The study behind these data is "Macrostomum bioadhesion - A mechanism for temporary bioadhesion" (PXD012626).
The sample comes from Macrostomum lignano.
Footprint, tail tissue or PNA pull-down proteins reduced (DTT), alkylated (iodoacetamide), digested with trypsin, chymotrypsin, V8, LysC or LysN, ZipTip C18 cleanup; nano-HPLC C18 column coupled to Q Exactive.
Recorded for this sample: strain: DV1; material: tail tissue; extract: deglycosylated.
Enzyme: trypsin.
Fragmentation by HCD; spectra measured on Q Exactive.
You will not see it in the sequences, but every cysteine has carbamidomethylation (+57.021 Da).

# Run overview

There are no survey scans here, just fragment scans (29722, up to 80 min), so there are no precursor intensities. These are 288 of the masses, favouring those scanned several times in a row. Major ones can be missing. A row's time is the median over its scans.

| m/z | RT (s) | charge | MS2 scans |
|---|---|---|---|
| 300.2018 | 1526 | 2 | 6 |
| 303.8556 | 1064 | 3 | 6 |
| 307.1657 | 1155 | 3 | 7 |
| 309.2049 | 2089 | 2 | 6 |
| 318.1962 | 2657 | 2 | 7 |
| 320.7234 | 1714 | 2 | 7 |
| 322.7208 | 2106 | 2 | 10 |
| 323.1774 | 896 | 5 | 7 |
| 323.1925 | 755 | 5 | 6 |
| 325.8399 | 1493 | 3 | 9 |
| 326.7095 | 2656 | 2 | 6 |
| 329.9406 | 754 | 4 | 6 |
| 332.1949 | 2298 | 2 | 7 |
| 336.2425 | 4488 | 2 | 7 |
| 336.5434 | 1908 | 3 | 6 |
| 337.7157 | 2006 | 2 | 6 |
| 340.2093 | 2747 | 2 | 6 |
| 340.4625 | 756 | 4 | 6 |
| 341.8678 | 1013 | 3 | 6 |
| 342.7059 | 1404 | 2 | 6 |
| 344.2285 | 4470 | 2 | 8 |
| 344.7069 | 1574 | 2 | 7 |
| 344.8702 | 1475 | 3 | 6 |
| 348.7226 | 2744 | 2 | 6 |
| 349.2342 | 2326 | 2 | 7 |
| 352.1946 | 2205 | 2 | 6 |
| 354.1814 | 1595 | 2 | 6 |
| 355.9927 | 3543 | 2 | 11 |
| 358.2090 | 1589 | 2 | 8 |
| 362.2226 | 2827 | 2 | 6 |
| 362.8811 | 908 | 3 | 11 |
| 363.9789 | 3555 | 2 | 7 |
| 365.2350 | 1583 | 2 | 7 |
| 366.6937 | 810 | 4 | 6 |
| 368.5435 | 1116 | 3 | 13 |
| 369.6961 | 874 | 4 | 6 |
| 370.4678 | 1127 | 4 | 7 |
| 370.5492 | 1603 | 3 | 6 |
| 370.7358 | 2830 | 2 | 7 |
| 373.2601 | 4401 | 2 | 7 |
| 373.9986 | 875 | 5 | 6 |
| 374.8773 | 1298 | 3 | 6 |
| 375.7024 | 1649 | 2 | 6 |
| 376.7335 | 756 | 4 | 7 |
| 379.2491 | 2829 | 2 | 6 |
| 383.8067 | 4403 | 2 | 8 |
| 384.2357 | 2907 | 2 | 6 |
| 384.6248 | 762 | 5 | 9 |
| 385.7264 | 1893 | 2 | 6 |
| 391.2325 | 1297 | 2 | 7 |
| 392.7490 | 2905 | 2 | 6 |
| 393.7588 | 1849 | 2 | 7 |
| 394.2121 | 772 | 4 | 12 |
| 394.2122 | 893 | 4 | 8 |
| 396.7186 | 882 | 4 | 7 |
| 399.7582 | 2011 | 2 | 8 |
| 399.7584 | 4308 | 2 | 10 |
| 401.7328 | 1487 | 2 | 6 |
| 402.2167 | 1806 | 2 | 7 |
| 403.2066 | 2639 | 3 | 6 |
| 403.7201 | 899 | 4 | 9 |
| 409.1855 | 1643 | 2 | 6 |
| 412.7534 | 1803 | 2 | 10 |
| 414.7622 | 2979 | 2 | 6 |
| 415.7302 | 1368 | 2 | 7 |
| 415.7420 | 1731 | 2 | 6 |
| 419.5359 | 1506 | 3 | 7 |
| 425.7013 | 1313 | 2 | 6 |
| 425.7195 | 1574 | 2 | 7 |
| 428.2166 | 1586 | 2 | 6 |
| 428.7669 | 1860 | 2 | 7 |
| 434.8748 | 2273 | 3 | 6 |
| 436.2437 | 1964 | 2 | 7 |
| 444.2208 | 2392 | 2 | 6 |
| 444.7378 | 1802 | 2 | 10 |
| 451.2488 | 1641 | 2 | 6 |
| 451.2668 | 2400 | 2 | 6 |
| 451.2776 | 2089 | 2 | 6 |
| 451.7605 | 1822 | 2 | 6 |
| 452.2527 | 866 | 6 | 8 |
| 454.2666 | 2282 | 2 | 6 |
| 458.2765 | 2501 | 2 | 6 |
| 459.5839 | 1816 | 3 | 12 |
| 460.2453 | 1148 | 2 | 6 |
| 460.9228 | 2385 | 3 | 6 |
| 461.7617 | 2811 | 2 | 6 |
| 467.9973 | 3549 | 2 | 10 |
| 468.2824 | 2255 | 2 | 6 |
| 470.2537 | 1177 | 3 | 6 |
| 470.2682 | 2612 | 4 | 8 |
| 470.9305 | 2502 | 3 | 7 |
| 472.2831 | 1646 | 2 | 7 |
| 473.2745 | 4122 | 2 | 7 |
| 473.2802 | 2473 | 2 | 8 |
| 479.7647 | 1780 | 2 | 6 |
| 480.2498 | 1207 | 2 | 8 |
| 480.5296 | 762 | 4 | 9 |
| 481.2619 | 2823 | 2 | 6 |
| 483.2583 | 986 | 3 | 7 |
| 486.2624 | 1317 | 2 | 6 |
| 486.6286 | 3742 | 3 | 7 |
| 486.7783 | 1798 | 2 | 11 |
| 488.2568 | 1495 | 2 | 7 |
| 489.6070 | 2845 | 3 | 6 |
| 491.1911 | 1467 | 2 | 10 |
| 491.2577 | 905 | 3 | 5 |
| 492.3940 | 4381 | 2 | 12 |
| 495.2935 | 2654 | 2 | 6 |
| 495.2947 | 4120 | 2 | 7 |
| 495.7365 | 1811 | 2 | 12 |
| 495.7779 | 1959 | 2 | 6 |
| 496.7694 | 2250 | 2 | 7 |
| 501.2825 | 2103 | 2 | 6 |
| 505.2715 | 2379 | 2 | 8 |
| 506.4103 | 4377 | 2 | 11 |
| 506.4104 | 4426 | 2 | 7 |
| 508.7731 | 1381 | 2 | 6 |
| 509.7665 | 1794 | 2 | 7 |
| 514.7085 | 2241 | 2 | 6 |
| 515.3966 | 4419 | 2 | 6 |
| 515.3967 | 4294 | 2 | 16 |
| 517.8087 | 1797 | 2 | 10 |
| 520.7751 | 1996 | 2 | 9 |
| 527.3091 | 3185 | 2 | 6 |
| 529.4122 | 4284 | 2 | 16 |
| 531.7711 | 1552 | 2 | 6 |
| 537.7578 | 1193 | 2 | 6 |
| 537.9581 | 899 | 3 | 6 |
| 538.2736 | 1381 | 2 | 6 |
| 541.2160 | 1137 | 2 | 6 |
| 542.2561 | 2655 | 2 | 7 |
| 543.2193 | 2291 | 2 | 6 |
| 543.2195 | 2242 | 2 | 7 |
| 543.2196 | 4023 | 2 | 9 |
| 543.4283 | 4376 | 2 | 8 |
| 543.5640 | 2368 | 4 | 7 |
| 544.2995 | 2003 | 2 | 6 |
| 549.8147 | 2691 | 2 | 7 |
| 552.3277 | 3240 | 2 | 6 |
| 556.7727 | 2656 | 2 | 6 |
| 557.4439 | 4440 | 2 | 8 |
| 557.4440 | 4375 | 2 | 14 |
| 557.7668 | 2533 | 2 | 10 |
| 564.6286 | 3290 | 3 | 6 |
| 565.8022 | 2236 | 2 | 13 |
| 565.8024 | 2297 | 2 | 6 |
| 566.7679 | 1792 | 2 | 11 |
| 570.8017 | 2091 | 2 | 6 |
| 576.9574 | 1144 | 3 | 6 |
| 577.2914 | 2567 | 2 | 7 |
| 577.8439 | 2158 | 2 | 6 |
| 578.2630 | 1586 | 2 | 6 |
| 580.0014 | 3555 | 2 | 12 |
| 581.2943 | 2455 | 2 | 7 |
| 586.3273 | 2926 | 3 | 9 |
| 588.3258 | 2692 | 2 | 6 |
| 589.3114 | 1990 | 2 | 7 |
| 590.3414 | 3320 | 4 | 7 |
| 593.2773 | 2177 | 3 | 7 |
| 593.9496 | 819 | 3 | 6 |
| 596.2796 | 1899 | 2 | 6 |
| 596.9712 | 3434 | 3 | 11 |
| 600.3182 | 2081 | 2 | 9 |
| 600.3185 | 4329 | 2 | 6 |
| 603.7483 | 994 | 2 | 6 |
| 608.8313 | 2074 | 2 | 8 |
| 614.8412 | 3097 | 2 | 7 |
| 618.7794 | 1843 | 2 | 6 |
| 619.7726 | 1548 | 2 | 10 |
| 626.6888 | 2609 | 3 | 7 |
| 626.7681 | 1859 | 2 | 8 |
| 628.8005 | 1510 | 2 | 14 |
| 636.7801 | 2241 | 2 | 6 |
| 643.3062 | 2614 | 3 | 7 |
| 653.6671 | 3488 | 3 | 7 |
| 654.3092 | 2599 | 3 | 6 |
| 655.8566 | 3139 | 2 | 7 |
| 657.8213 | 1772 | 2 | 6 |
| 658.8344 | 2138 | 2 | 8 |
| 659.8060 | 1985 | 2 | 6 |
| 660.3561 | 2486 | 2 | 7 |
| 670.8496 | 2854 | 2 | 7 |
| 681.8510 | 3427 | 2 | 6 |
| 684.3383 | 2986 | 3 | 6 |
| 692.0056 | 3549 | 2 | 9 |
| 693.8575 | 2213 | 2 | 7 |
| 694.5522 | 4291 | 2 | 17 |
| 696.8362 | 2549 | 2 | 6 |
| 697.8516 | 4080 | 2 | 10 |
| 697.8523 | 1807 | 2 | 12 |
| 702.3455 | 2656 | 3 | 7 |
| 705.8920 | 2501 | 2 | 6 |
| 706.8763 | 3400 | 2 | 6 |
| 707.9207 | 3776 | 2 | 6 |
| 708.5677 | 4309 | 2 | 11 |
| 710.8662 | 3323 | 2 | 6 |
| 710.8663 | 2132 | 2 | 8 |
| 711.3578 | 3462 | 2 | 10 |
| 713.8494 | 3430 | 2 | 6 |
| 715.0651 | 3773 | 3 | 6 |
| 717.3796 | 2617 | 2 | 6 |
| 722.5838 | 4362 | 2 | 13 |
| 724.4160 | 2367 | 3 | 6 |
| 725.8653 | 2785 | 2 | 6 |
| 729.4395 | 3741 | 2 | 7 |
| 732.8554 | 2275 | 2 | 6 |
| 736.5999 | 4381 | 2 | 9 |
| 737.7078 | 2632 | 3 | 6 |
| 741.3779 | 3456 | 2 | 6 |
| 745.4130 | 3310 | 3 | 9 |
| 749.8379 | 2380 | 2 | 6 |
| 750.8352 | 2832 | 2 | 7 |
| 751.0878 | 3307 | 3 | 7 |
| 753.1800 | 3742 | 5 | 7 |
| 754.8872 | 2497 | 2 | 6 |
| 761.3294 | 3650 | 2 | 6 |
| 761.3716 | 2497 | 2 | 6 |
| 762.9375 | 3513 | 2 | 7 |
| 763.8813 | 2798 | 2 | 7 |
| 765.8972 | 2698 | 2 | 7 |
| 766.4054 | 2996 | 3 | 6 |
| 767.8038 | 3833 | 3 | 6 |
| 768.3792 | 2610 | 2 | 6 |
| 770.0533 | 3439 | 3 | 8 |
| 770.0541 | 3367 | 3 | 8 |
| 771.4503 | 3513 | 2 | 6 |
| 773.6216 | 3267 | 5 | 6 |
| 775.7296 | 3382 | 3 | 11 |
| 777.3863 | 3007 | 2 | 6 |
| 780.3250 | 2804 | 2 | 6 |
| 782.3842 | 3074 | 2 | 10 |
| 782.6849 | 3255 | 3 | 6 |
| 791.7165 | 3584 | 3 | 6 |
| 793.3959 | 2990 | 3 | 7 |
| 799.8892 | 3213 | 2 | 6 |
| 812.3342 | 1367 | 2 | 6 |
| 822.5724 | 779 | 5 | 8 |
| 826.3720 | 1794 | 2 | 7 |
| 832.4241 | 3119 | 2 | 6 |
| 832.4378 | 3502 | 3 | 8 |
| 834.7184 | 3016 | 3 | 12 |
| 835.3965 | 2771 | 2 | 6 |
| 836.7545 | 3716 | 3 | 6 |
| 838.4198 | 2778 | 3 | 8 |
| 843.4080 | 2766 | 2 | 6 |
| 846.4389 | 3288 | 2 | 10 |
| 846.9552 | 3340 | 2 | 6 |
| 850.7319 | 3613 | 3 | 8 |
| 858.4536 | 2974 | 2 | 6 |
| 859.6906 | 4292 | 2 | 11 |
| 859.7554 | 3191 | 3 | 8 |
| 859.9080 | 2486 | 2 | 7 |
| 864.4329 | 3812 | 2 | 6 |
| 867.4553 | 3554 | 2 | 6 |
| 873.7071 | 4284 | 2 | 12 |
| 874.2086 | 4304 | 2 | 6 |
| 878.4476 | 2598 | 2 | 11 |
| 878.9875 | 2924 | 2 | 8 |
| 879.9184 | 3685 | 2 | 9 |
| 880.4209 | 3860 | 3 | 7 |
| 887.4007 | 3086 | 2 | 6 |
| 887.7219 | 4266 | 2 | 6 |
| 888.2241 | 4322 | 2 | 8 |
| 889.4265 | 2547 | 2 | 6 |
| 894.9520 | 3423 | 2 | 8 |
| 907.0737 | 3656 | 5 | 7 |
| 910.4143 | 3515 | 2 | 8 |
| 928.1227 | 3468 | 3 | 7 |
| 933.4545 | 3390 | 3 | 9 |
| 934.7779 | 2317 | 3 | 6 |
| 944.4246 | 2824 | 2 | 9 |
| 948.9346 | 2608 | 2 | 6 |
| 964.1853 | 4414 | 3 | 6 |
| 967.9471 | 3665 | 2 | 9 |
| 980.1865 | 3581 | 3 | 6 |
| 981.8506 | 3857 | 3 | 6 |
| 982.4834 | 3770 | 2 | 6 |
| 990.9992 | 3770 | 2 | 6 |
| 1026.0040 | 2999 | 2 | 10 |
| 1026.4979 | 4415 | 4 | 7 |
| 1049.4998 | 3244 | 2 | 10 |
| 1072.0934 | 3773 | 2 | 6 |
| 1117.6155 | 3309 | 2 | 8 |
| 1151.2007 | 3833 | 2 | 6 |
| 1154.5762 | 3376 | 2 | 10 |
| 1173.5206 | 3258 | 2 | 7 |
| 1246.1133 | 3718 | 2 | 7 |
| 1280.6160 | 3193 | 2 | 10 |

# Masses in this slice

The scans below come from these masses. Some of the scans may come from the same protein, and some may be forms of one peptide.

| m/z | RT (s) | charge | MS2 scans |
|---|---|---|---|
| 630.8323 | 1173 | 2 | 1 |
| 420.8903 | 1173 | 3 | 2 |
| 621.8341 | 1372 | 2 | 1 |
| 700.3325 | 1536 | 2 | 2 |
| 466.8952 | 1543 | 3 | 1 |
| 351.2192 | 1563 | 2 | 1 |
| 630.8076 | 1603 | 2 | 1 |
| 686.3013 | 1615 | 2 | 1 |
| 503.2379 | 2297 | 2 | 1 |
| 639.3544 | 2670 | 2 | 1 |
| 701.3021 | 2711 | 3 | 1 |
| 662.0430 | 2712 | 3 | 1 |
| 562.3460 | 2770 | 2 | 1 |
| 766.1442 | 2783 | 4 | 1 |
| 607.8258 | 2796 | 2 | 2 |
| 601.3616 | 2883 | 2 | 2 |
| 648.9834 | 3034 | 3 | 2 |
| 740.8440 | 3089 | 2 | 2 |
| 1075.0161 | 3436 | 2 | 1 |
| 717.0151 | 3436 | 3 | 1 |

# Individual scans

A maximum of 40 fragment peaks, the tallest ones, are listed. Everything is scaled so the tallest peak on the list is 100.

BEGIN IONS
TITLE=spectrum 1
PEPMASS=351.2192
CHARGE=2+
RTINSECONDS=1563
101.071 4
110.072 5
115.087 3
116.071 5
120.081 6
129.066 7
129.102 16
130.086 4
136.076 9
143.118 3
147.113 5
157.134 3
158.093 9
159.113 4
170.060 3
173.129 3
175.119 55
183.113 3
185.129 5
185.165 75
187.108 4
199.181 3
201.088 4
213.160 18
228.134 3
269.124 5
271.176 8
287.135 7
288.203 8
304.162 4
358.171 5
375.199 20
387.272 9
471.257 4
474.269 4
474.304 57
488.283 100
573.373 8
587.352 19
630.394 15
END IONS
Labelled peaks: 175.119 is y1, 288.203 is y2, 387.272 is y3, 474.304 is y4, 573.373 is y5, 630.394 is y6, 129.066 is b2, 228.134 is b3, 158.093 is y1-NH3, 271.176 is y2-NH3, 101.071 is a2
Interpretation: AGVSVLR
Estimated probability: 0.99
Next best: -
Protein: Uncharacterized protein (BOX15_Mlig012959g1, A0A267G1D9)

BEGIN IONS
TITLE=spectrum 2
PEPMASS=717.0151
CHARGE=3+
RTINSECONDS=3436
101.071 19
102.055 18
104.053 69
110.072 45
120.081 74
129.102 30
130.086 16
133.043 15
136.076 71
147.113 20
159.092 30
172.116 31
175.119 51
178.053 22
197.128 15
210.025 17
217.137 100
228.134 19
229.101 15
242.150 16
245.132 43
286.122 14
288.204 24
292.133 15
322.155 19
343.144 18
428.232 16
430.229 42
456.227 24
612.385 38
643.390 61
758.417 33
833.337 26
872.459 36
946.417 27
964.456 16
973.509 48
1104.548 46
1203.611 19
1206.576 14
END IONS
Labelled peaks: 175.119 is y1, 288.204 is y2, 643.390 is y6, 758.417 is y7, 872.459 is y8, 973.509 is y9, 1104.548 is y10, 1203.611 is y11, 245.132 is b2, 833.337 is b8, 946.417 is b9, 217.137 is a2, 228.134 is internal GGI, 229.101 is internal PM, 286.122 is internal PMG, 343.144 is internal PMGG, 456.227 is internal PMGGI, 104.053 is imm. M
Interpretation: MLMDPMGGIVMTNDGNAILR
Estimated probability: 0.99
Next best: -
Protein: Uncharacterized protein (BOX15_Mlig012959g1, A0A267G1D9)

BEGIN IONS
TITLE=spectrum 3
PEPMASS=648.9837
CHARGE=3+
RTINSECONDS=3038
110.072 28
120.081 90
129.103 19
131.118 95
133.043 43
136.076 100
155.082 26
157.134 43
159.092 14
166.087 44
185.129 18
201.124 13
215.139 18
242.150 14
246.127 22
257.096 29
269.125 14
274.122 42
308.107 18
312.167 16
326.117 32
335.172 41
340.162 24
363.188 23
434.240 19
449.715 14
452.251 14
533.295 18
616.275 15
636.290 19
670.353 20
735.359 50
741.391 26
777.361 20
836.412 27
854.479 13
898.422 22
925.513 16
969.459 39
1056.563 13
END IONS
Labelled peaks: 363.188 is y3, 533.295 is y5, 670.353 is y6, 741.391 is y7, 854.479 is y8, 925.513 is y9, 1056.563 is y10, 836.412 is y17²⁺, 274.122 is b2, 129.103 is y1-H2O, 246.127 is a2, 269.125 is internal PGGG, 340.162 is internal PGGGA, 110.072 is imm. H, 120.081 is imm. F, 133.043 is imm. C(cam)
Interpretation: LCPGGGAFEMAIAHAVSEK
Estimated probability: 0.90
Next best: -
Protein: Uncharacterized protein (BOX15_Mlig012959g1, A0A267G1D9)

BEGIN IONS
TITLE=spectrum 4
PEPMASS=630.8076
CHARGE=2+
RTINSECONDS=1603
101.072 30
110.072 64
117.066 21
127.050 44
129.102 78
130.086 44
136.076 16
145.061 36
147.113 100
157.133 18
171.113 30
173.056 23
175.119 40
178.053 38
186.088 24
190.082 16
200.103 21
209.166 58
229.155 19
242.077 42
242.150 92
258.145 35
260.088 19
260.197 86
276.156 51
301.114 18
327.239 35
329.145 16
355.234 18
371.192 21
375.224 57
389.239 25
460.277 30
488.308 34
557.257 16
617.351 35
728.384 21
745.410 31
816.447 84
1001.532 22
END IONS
Labelled peaks: 147.113 is y1, 260.197 is y2, 375.224 is y3, 488.308 is y4, 617.351 is y5, 745.410 is y6, 816.447 is y7, 1001.532 is y9, 145.061 is b2, 260.088 is b3, 129.102 is y1-H2O, 130.086 is y1-NH3, 728.384 is y6-NH3, 127.050 is b2-H2O, 242.077 is b3-H2O, 117.066 is a2, 173.056 is internal DG, 186.088 is internal GQ, 200.103 is internal QA, 301.114 is internal DGQ, 329.145 is internal AQE, 371.192 is internal QEI, 101.072 is imm. Q
Interpretation: GSDGQAQEIDIK
Estimated probability: 0.99
Next best: -
Protein: Uncharacterized protein (BOX15_Mlig012959g1, A0A267G1D9)

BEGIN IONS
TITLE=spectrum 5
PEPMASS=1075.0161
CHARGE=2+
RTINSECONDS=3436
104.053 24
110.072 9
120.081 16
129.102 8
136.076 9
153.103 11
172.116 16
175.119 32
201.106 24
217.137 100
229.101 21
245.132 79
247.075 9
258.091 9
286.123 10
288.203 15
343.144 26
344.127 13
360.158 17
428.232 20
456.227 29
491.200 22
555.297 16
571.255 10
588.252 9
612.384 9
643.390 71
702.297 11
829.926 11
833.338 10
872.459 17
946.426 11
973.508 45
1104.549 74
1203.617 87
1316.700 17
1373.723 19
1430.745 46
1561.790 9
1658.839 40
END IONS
The same neutral mass as scan 2, at another charge and at about the same time. The peaks in common include that scan's b9, y1, y2, y6, y8, y9, y10 and y11.
Labelled peaks: 175.119 is y1, 288.203 is y2, 643.390 is y6, 872.459 is y8, 973.508 is y9, 1104.549 is y10, 1203.617 is y11, 1316.700 is y12, 1373.723 is y13, 1430.745 is y14, 1561.790 is y15, 1658.839 is y16, 829.926 is y16²⁺, 245.132 is b2, 491.200 is b4, 588.252 is b5, 833.338 is b8, 946.426 is b9, 217.137 is a2, 201.106 is internal PM-CO, 229.101 is internal PM, 247.075 is internal MD, 286.123 is internal PMG, 343.144 is internal PMGG, 344.127 is internal MDP, 360.158 is internal LMD, 456.227 is internal PMGGI, 555.297 is internal PMGGIV, 104.053 is imm. M
Interpretation: MLMDPMGGIVMTNDGNAILR
Estimated probability: 0.99
Next best: -
Protein: Uncharacterized protein (BOX15_Mlig012959g1, A0A267G1D9)

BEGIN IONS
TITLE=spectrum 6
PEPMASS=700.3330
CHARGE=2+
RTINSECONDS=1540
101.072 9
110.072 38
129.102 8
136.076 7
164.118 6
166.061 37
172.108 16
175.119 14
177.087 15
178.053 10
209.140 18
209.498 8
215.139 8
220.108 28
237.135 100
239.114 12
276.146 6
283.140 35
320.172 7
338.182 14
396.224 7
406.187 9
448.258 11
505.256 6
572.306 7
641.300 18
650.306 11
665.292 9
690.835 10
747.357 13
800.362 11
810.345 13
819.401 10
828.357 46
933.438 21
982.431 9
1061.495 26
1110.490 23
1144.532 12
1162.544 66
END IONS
Labelled peaks: 175.119 is y1, 406.187 is y3, 505.256 is y4, 747.357 is y6, 933.438 is y7, 1061.495 is y8, 1162.544 is y9, 650.306 is y10²⁺, 237.135 is b2, 338.182 is b3, 1144.532 is y9-H2O, 641.300 is y10-H2O²⁺, 320.172 is b3-H2O, 209.140 is a2, 690.835 is parent-H2O²⁺, 239.114 is internal HT, 101.072 is imm. Q, 110.072 is imm. H
Interpretation: VHTQWNQVACR at M+1
Estimated probability: 0.90
Next best: -
Protein: Uncharacterized protein (BOX15_Mlig012959g1, A0A267G1D9)

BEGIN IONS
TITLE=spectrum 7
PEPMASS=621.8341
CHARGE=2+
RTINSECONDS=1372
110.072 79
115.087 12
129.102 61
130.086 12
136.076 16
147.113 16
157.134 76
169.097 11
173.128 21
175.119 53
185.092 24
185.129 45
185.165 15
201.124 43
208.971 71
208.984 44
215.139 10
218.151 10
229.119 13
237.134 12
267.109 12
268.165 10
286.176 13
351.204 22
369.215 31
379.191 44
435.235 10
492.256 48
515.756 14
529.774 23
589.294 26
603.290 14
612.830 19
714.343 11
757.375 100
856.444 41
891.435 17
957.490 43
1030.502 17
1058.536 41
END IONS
Labelled peaks: 175.119 is y1, 435.235 is y3, 492.256 is y4, 757.375 is y6, 379.191 is y6²⁺, 856.444 is y7, 957.490 is y8, 1058.536 is y9, 529.774 is y9²⁺, 185.129 is b2, 286.176 is b3, 603.290 is y5-NH3, 268.165 is b3-H2O, 369.215 is b4-H2O, 157.134 is a2, 612.830 is parent-H2O²⁺, 173.128 is internal TV-CO, 201.124 is internal TV, 215.139 is internal LT, 237.134 is internal VH, 110.072 is imm. H, 136.076 is imm. Y
Interpretation: ALTTVHQGPYR
Estimated probability: 0.99
Next best: -
Protein: Uncharacterized protein (BOX15_Mlig012959g1, A0A267G1D9)

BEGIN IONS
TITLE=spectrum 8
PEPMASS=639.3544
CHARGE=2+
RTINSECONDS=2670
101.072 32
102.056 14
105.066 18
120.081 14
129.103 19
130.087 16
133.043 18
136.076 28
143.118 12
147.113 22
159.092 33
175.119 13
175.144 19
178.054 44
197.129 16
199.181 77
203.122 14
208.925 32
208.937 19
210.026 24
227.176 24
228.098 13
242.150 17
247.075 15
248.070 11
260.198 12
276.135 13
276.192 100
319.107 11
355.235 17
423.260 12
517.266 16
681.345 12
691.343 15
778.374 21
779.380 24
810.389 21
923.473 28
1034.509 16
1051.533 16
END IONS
Labelled peaks: 147.113 is y1, 260.198 is y2, 423.260 is y3, 681.345 is y5, 810.389 is y6, 923.473 is y7, 1051.533 is y8, 227.176 is b2, 355.235 is b3, 129.103 is y1-H2O, 130.087 is y1-NH3, 1034.509 is y8-NH3, 517.266 is y8-H2O²⁺, 199.181 is a2, 101.072 is imm. Q, 102.056 is imm. E, 136.076 is imm. Y
Interpretation: LLQLEEEYIK
Estimated probability: 0.99
Next best: -
Protein: Uncharacterized protein (BOX15_Mlig012959g1, A0A267G1D9)

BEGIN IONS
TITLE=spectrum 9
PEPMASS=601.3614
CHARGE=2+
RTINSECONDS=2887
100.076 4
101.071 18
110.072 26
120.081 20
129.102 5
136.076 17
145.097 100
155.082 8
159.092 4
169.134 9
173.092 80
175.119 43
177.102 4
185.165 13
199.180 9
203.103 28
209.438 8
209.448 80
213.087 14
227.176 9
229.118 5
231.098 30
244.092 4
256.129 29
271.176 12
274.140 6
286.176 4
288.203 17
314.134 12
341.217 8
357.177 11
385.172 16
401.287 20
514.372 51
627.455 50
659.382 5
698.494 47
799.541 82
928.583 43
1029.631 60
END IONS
Labelled peaks: 175.119 is y1, 288.203 is y2, 401.287 is y3, 514.372 is y4, 627.455 is y5, 698.494 is y6, 799.541 is y7, 928.583 is y8, 1029.631 is y9, 173.092 is b2, 274.140 is b3, 271.176 is y2-NH3, 155.082 is b2-H2O, 256.129 is b3-H2O, 385.172 is b4-H2O, 145.097 is a2, 199.180 is internal IL-CO, 203.103 is internal TE-CO, 213.087 is internal TE-H2O, 227.176 is internal IL, 231.098 is internal TE, 286.176 is internal TAI
Interpretation: TATETAILLLR
Estimated probability: 0.99
Next best: -
Protein: Uncharacterized protein (BOX15_Mlig012959g1, A0A267G1D9)

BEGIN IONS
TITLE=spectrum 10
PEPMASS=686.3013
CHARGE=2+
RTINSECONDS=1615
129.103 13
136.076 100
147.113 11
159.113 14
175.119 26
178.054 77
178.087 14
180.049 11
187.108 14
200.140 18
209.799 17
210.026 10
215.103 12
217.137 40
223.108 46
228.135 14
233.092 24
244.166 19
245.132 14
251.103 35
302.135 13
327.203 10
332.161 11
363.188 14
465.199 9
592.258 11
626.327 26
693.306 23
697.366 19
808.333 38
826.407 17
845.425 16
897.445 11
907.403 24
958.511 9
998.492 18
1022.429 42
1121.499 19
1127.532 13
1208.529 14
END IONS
Labelled peaks: 147.113 is y1, 363.188 is y3, 592.258 is y5, 693.306 is y6, 808.333 is y7, 907.403 is y8, 1022.429 is y9, 1121.499 is y10, 1208.529 is y11, 251.103 is b2, 465.199 is b4, 129.103 is y1-H2O, 233.092 is b2-H2O, 332.161 is b3-H2O, 223.108 is a2, 159.113 is internal SV-CO, 187.108 is internal SV, 215.103 is internal VD, 302.135 is internal SVD, 136.076 is imm. Y
Interpretation: YSVDVDTNDTDK
Estimated probability: 0.99
Next best: -
Protein: Uncharacterized protein (BOX15_Mlig012959g1, A0A267G1D9)
Apparently also in the isolation window: MLETAEAPQPER/2 at m/z 686.33, with 175.119 is y1, 245.132 is b2, 626.327 is y5, 697.366 is y6, 826.407 is y7, 897.445 is y8, 998.492 is y9, 1127.532 is y10

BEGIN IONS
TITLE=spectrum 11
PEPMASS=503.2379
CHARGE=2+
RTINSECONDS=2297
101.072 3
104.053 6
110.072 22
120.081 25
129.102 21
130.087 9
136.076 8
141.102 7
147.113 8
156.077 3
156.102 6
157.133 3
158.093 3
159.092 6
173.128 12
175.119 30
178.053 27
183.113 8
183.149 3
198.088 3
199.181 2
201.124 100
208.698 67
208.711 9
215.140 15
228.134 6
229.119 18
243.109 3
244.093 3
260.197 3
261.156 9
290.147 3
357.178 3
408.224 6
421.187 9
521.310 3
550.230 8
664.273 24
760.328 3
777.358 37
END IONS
Labelled peaks: 175.119 is y1, 290.147 is y2, 421.187 is y3, 550.230 is y4, 664.273 is y5, 777.358 is y6, 229.119 is b2, 158.093 is y1-NH3, 760.328 is y6-NH3, 201.124 is a2, 228.134 is internal LN, 244.093 is internal NE, 357.178 is internal LNE, 104.053 is imm. M
Interpretation: DILNEMDR
Estimated probability: 0.99
Next best: -
Protein: Uncharacterized protein (BOX15_Mlig012959g1, A0A267G1D9)

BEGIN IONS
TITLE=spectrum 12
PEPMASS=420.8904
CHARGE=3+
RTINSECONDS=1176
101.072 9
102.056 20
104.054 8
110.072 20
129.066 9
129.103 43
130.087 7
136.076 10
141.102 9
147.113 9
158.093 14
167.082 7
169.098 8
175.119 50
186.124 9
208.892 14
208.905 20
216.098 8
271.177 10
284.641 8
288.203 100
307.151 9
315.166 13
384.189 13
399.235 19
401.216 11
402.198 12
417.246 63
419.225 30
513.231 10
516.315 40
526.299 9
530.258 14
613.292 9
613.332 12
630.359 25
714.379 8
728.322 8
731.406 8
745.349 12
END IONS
Labelled peaks: 175.119 is y1, 288.203 is y2, 417.246 is y3, 516.315 is y4, 630.359 is y5, 731.406 is y6, 186.124 is b2, 315.166 is b3, 402.198 is b4, 530.258 is b5, 745.349 is b7, 158.093 is y1-NH3, 271.177 is y2-NH3, 399.235 is y3-H2O, 613.332 is y5-NH3, 714.379 is y6-NH3, 169.098 is b2-NH3, 384.189 is b4-H2O, 513.231 is b5-NH3, 613.292 is b6-H2O, 307.151 is b6-H2O²⁺, 728.322 is b7-NH3, 216.098 is internal SQ, 101.072 is imm. Q, 102.056 is imm. E
Interpretation: KGESQTNVEIR
Estimated probability: 0.99
Next best: -
Protein: Uncharacterized protein (BOX15_Mlig012959g1, A0A267G1D9)

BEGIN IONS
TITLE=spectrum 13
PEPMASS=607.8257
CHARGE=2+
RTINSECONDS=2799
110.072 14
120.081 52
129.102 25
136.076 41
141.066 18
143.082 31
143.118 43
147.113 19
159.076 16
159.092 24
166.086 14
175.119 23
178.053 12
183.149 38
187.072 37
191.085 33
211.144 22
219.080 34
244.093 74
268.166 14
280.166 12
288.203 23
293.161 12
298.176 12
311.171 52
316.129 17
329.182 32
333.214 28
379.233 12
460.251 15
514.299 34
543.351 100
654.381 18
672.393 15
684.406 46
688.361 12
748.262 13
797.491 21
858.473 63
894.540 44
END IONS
Labelled peaks: 147.113 is y1, 333.214 is y3, 543.351 is y5, 672.393 is y6, 858.473 is y7, 187.072 is b2, 244.093 is b3, 129.102 is y1-H2O, 654.381 is y6-H2O, 159.076 is a2, 280.166 is internal PLS-H2O, 298.176 is internal PLS, 159.092 is imm. W
Interpretation: ADGIWEPLSVK
Estimated probability: 0.99
Next best: -
Protein: Uncharacterized protein (BOX15_Mlig012959g1, A0A267G1D9)

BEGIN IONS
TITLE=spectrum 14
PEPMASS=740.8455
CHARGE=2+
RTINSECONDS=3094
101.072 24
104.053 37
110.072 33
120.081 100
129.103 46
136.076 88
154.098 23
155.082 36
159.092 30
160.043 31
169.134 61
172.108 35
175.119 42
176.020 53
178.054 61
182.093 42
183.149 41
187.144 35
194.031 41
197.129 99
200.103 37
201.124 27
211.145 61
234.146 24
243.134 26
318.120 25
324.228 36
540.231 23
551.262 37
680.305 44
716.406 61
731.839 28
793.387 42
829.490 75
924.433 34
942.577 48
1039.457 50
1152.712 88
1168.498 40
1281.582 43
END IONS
Labelled peaks: 175.119 is y1, 551.262 is y5, 680.305 is y6, 793.387 is y7, 924.433 is y8, 1039.457 is y9, 1168.498 is y10, 1281.582 is y11, 200.103 is b2, 182.093 is b2-H2O, 540.231 is b5-NH3, 101.072 is a1, 172.108 is a2, 731.839 is parent-H2O²⁺, 104.053 is imm. M
Interpretation: QALEDMLEMASSR
Estimated probability: 0.99
Next best: -
Protein: Uncharacterized protein (BOX15_Mlig012959g1, A0A267G1D9)

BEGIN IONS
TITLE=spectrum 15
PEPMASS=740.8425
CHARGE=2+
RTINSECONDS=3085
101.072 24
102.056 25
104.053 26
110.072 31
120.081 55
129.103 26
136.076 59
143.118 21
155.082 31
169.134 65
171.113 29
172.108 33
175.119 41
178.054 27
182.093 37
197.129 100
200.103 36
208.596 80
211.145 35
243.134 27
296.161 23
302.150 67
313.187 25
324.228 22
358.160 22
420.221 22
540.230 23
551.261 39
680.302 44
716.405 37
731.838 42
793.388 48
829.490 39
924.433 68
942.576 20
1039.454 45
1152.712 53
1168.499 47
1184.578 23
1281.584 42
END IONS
Same precursor as scan 14 and at about the same time. The peaks in common include scan 14's y1, y5, y6, y7, y8, y9, y10 and y11.
Labelled peaks: 175.119 is y1, 420.221 is y4, 551.261 is y5, 680.302 is y6, 793.388 is y7, 924.433 is y8, 1039.454 is y9, 1168.499 is y10, 1281.584 is y11, 200.103 is b2, 313.187 is b3, 182.093 is b2-H2O, 296.161 is b3-NH3, 540.230 is b5-NH3, 101.072 is a1, 172.108 is a2, 731.838 is parent-H2O²⁺, 243.134 is internal LE, 358.160 is internal LED, 102.056 is imm. E, 104.053 is imm. M
Interpretation: QALEDMLEMASSR
Estimated probability: 0.99
Next best: -
Protein: Uncharacterized protein (BOX15_Mlig012959g1, A0A267G1D9)

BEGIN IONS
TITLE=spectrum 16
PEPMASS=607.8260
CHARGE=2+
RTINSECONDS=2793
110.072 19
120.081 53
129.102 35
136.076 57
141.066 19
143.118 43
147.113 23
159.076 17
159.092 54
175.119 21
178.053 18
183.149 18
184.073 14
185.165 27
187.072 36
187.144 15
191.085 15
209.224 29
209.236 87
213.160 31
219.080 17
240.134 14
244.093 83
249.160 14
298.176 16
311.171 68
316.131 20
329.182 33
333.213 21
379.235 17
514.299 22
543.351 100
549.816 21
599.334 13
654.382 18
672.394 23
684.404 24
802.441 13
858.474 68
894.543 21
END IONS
The same precursor as scan 13 and at about the same time. Shared peaks include scan 13's b2, b3, y1, y3, y5, y6 and y7.
Labelled peaks: 147.113 is y1, 333.213 is y3, 543.351 is y5, 672.394 is y6, 858.474 is y7, 187.072 is b2, 244.093 is b3, 129.102 is y1-H2O, 654.382 is y6-H2O, 159.076 is a2, 298.176 is internal PLS, 159.092 is imm. W
Interpretation: ADGIWEPLSVK
Estimated probability: 0.99
Next best: -
Protein: Uncharacterized protein (BOX15_Mlig012959g1, A0A267G1D9)

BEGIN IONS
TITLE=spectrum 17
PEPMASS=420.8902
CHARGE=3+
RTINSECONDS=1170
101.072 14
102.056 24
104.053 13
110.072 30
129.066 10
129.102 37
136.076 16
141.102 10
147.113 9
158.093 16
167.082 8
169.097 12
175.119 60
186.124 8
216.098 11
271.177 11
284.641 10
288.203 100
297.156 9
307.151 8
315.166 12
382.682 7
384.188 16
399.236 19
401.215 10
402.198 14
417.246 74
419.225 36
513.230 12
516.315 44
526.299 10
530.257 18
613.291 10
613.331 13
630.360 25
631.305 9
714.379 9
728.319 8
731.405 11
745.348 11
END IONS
The same precursor as scan 12 and at about the same time. Recurring here: scan 12's b5, b7, y1, y2, y3, y4, y5 and y6.
Labelled peaks: 175.119 is y1, 288.203 is y2, 417.246 is y3, 516.315 is y4, 630.360 is y5, 731.405 is y6, 186.124 is b2, 315.166 is b3, 402.198 is b4, 530.257 is b5, 631.305 is b6, 745.348 is b7, 158.093 is y1-NH3, 271.177 is y2-NH3, 399.236 is y3-H2O, 613.331 is y5-NH3, 714.379 is y6-NH3, 169.097 is b2-NH3, 297.156 is b3-H2O, 384.188 is b4-H2O, 513.230 is b5-NH3, 613.291 is b6-H2O, 307.151 is b6-H2O²⁺, 728.319 is b7-NH3, 216.098 is internal SQ, 101.072 is imm. Q, 102.056 is imm. E
Interpretation: KGESQTNVEIR
Estimated probability: 0.99
Next best: -
Protein: Uncharacterized protein (BOX15_Mlig012959g1, A0A267G1D9)

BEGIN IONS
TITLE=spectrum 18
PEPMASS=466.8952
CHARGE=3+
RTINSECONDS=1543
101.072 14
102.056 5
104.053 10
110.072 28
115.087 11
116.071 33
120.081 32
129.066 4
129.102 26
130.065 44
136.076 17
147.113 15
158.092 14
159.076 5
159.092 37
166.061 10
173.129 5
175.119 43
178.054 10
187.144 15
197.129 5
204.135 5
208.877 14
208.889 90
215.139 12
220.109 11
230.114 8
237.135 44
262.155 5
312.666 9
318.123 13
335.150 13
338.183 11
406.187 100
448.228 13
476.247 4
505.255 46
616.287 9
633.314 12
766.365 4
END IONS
Labelled peaks: 175.119 is y1, 335.150 is y2, 406.187 is y3, 505.255 is y4, 633.314 is y5, 237.135 is b2, 338.183 is b3, 766.365 is b6, 158.092 is y1-NH3, 318.123 is y2-NH3, 616.287 is y5-NH3, 448.228 is b4-H2O, 230.114 is internal TQ, 101.072 is imm. Q, 110.072 is imm. H, 159.092 is imm. W
Interpretation: VHTQWNQVACR
Estimated probability: 0.99
Next best: -
Protein: Uncharacterized protein (BOX15_Mlig012959g1, A0A267G1D9)

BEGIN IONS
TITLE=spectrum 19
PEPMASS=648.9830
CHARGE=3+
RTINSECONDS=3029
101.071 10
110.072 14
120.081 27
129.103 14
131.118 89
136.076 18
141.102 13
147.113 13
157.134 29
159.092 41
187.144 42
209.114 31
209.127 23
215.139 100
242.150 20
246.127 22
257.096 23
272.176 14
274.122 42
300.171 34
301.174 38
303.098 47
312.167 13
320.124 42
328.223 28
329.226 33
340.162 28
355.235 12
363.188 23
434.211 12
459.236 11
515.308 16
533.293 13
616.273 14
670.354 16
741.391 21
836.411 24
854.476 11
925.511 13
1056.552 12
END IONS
The same precursor as scan 3 and at about the same time. The peaks in common include that scan's y3, y5, y6, y7, y8, y9, y10 and y17²⁺.
Labelled peaks: 147.113 is y1, 363.188 is y3, 533.293 is y5, 670.354 is y6, 741.391 is y7, 854.476 is y8, 925.511 is y9, 1056.552 is y10, 836.411 is y17²⁺, 274.122 is b2, 129.103 is y1-H2O, 246.127 is a2, 340.162 is internal PGGGA, 110.072 is imm. H, 120.081 is imm. F
Interpretation: LCPGGGAFEMAIAHAVSEK
Estimated probability: 0.99
Next best: -
Protein: Uncharacterized protein (BOX15_Mlig012959g1, A0A267G1D9)

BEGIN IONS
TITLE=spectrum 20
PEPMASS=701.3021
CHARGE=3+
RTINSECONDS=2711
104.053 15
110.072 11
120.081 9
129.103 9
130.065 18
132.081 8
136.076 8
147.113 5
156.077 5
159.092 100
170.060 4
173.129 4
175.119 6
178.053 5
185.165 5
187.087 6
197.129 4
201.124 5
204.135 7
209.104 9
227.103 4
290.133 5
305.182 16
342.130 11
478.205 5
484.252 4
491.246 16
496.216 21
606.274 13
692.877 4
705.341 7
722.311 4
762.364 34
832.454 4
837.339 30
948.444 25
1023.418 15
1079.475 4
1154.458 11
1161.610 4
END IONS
Labelled peaks: 147.113 is y1, 204.135 is y2, 305.182 is y3, 491.246 is y5, 606.274 is y6, 705.341 is y7, 762.364 is y8, 948.444 is y9, 1079.475 is y10, 209.104 is b2, 496.216 is b5, 722.311 is b7, 837.339 is b8, 1023.418 is b9, 1154.458 is b10, 129.103 is y1-H2O, 478.205 is b5-H2O, 227.103 is internal EP, 342.130 is internal PED, 104.053 is imm. M, 110.072 is imm. H, 159.092 is imm. W
Interpretation: HAGTEPEDWMWGVDGETGK
Estimated probability: 0.99
Next best: -
Protein: Uncharacterized protein (BOX15_Mlig012959g1, A0A267G1D9)

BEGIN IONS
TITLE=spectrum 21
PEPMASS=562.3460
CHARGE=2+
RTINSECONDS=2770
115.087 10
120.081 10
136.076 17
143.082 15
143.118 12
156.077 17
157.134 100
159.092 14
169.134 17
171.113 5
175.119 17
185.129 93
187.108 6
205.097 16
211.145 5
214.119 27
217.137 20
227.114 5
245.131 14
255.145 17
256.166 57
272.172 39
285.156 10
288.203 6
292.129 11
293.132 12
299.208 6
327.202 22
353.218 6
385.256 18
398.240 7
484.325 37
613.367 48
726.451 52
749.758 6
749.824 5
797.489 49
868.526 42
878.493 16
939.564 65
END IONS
Labelled peaks: 175.119 is y1, 272.172 is y2, 385.256 is y3, 484.325 is y4, 613.367 is y5, 726.451 is y6, 797.489 is y7, 868.526 is y8, 939.564 is y9, 185.129 is b2, 256.166 is b3, 327.202 is b4, 398.240 is b5, 255.145 is y2-NH3, 157.134 is a2, 299.208 is a4, 115.087 is internal AA-CO, 143.082 is internal AA, 211.145 is internal IP, 214.119 is internal AAA
Interpretation: ALAAALEVIPR
Estimated probability: 0.99
Next best: -
Protein: Uncharacterized protein (BOX15_Mlig012959g1, A0A267G1D9)

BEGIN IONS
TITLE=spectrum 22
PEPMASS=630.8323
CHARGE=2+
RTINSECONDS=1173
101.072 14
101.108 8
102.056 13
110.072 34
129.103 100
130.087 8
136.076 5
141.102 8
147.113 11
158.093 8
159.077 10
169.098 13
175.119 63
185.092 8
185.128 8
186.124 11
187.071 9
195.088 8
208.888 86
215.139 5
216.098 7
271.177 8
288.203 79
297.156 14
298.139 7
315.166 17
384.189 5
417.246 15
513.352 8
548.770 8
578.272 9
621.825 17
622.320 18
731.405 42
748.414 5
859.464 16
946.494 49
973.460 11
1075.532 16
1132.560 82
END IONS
The same neutral mass as scan 12, at another charge and at about the same time. Shared peaks include that scan's b2, b3, y1, y2, y3 and y6.
Labelled peaks: 175.119 is y1, 288.203 is y2, 417.246 is y3, 731.405 is y6, 859.464 is y7, 946.494 is y8, 1075.532 is y9, 1132.560 is y10, 186.124 is b2, 315.166 is b3, 973.460 is b9, 158.093 is y1-NH3, 271.177 is y2-NH3, 169.098 is b2-NH3, 297.156 is b3-H2O, 298.139 is b3-NH3, 384.189 is b4-H2O, 101.108 is a1, 621.825 is parent-H2O²⁺, 622.320 is parent-NH3²⁺, 159.077 is internal GE-CO, 187.071 is internal GE, 216.098 is internal SQ, 101.072 is imm. Q, 102.056 is imm. E
Interpretation: KGESQTNVEIR
Estimated probability: 0.99
Next best: -
Protein: Uncharacterized protein (BOX15_Mlig012959g1, A0A267G1D9)

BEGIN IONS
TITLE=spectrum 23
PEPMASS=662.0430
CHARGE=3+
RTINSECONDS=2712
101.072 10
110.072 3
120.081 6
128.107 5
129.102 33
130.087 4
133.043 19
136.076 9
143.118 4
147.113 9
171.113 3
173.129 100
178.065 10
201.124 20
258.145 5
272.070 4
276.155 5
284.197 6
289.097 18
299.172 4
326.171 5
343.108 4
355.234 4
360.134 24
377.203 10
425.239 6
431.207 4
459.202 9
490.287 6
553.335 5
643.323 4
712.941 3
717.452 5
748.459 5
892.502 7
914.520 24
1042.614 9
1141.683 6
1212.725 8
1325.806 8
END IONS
Labelled peaks: 147.113 is y1, 276.155 is y2, 377.203 is y3, 490.287 is y4, 914.520 is y8, 1042.614 is y9, 1141.683 is y10, 1212.725 is y11, 1325.806 is y12, 712.941 is y13²⁺, 748.459 is y14²⁺, 892.502 is y16²⁺, 201.124 is b2, 129.102 is y1-H2O, 130.087 is y1-NH3, 258.145 is y2-H2O, 173.129 is a2, 143.118 is internal AV-CO, 171.113 is internal AV, 284.197 is internal AVL, 289.097 is internal CQ, 299.172 is internal QAV, 326.171 is internal PDL, 355.234 is internal AVLA, 360.134 is internal CQA, 425.239 is internal PDLV, 459.202 is internal VCQA, 101.072 is imm. Q, 133.043 is imm. C(cam)
Interpretation: TVCQAVLAVKPDLVITEK
Estimated probability: 0.99
Next best: -
Protein: Uncharacterized protein (BOX15_Mlig012959g1, A0A267G1D9)

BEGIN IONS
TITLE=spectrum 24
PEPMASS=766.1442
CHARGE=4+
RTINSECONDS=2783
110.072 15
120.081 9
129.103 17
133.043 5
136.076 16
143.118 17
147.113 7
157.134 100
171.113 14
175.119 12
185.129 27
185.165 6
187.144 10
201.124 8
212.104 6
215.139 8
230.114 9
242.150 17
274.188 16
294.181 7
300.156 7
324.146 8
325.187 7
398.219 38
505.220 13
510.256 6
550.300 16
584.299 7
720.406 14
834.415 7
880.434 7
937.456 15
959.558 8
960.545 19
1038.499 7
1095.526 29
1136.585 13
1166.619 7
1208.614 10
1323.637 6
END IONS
Labelled peaks: 175.119 is y1, 274.188 is y2, 550.300 is y4, 720.406 is y6, 880.434 is y7, 937.456 is y8, 1038.499 is y9, 1095.526 is y10, 1208.614 is y11, 1323.637 is y12, 185.129 is b2, 242.150 is b3, 157.134 is a2, 143.118 is internal IG-CO, 171.113 is internal IG, 187.144 is internal TI-CO, 212.104 is internal GAT-H2O, 215.139 is internal TI, 230.114 is internal GAT, 120.081 is imm. F, 133.043 is imm. C(cam)
Interpretation: AIGATIVNRPDELKEEDIGTGCGLFEVR at M+2
Estimated probability: 0.85
Next best: another sequence or form (0.15)
Protein: Uncharacterized protein (BOX15_Mlig012959g1, A0A267G1D9)

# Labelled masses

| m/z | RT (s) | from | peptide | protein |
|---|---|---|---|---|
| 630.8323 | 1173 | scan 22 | KGESQTNVEIR | Uncharacterized protein (A0A267G1D9) |
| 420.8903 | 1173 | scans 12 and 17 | KGESQTNVEIR | Uncharacterized protein (A0A267G1D9) |
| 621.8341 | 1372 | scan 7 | ALTTVHQGPYR | Uncharacterized protein (A0A267G1D9) |
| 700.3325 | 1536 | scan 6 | VHTQWNQVACR at M+1 | Uncharacterized protein (A0A267G1D9) |
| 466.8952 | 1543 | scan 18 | VHTQWNQVACR | Uncharacterized protein (A0A267G1D9) |
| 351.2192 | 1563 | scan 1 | AGVSVLR | Uncharacterized protein (A0A267G1D9) |
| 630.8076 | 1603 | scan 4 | GSDGQAQEIDIK | Uncharacterized protein (A0A267G1D9) |
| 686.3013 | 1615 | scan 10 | YSVDVDTNDTDK | Uncharacterized protein (A0A267G1D9) |
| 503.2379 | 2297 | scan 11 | DILNEMDR | Uncharacterized protein (A0A267G1D9) |
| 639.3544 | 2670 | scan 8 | LLQLEEEYIK | Uncharacterized protein (A0A267G1D9) |
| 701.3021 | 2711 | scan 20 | HAGTEPEDWMWGVDGETGK | Uncharacterized protein (A0A267G1D9) |
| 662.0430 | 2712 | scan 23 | TVCQAVLAVKPDLVITEK | Uncharacterized protein (A0A267G1D9) |
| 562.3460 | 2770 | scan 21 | ALAAALEVIPR | Uncharacterized protein (A0A267G1D9) |
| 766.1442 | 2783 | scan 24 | AIGATIVNRPDELKEEDIGTGCGLFEVR at M+2 | Uncharacterized protein (A0A267G1D9) |
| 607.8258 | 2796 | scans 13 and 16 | ADGIWEPLSVK | Uncharacterized protein (A0A267G1D9) |
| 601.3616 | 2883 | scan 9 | TATETAILLLR | Uncharacterized protein (A0A267G1D9) |
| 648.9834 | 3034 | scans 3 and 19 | LCPGGGAFEMAIAHAVSEK | Uncharacterized protein (A0A267G1D9) |
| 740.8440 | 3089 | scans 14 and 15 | QALEDMLEMASSR | Uncharacterized protein (A0A267G1D9) |
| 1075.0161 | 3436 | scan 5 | MLMDPMGGIVMTNDGNAILR | Uncharacterized protein (A0A267G1D9) |
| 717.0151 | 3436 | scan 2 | MLMDPMGGIVMTNDGNAILR | Uncharacterized protein (A0A267G1D9) |

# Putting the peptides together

- Scans 1, 2, 3, 4, 5, 6, 7, 8, 9, 10, 11, 12, 13, 14, 15, 16, 17, 18, 19, 20, 21, 22, 23 and 24: 17 peptides of Uncharacterized protein (BOX15_Mlig012959g1, A0A267G1D9). These scans cover residues 49-68, 128-152, 165-175, 189-200, 253-263, 271-298, 311-317, 330-357, 386-393, 411-429, 432-453, 474-492, 498-508 and 514-524 of its 560 residues.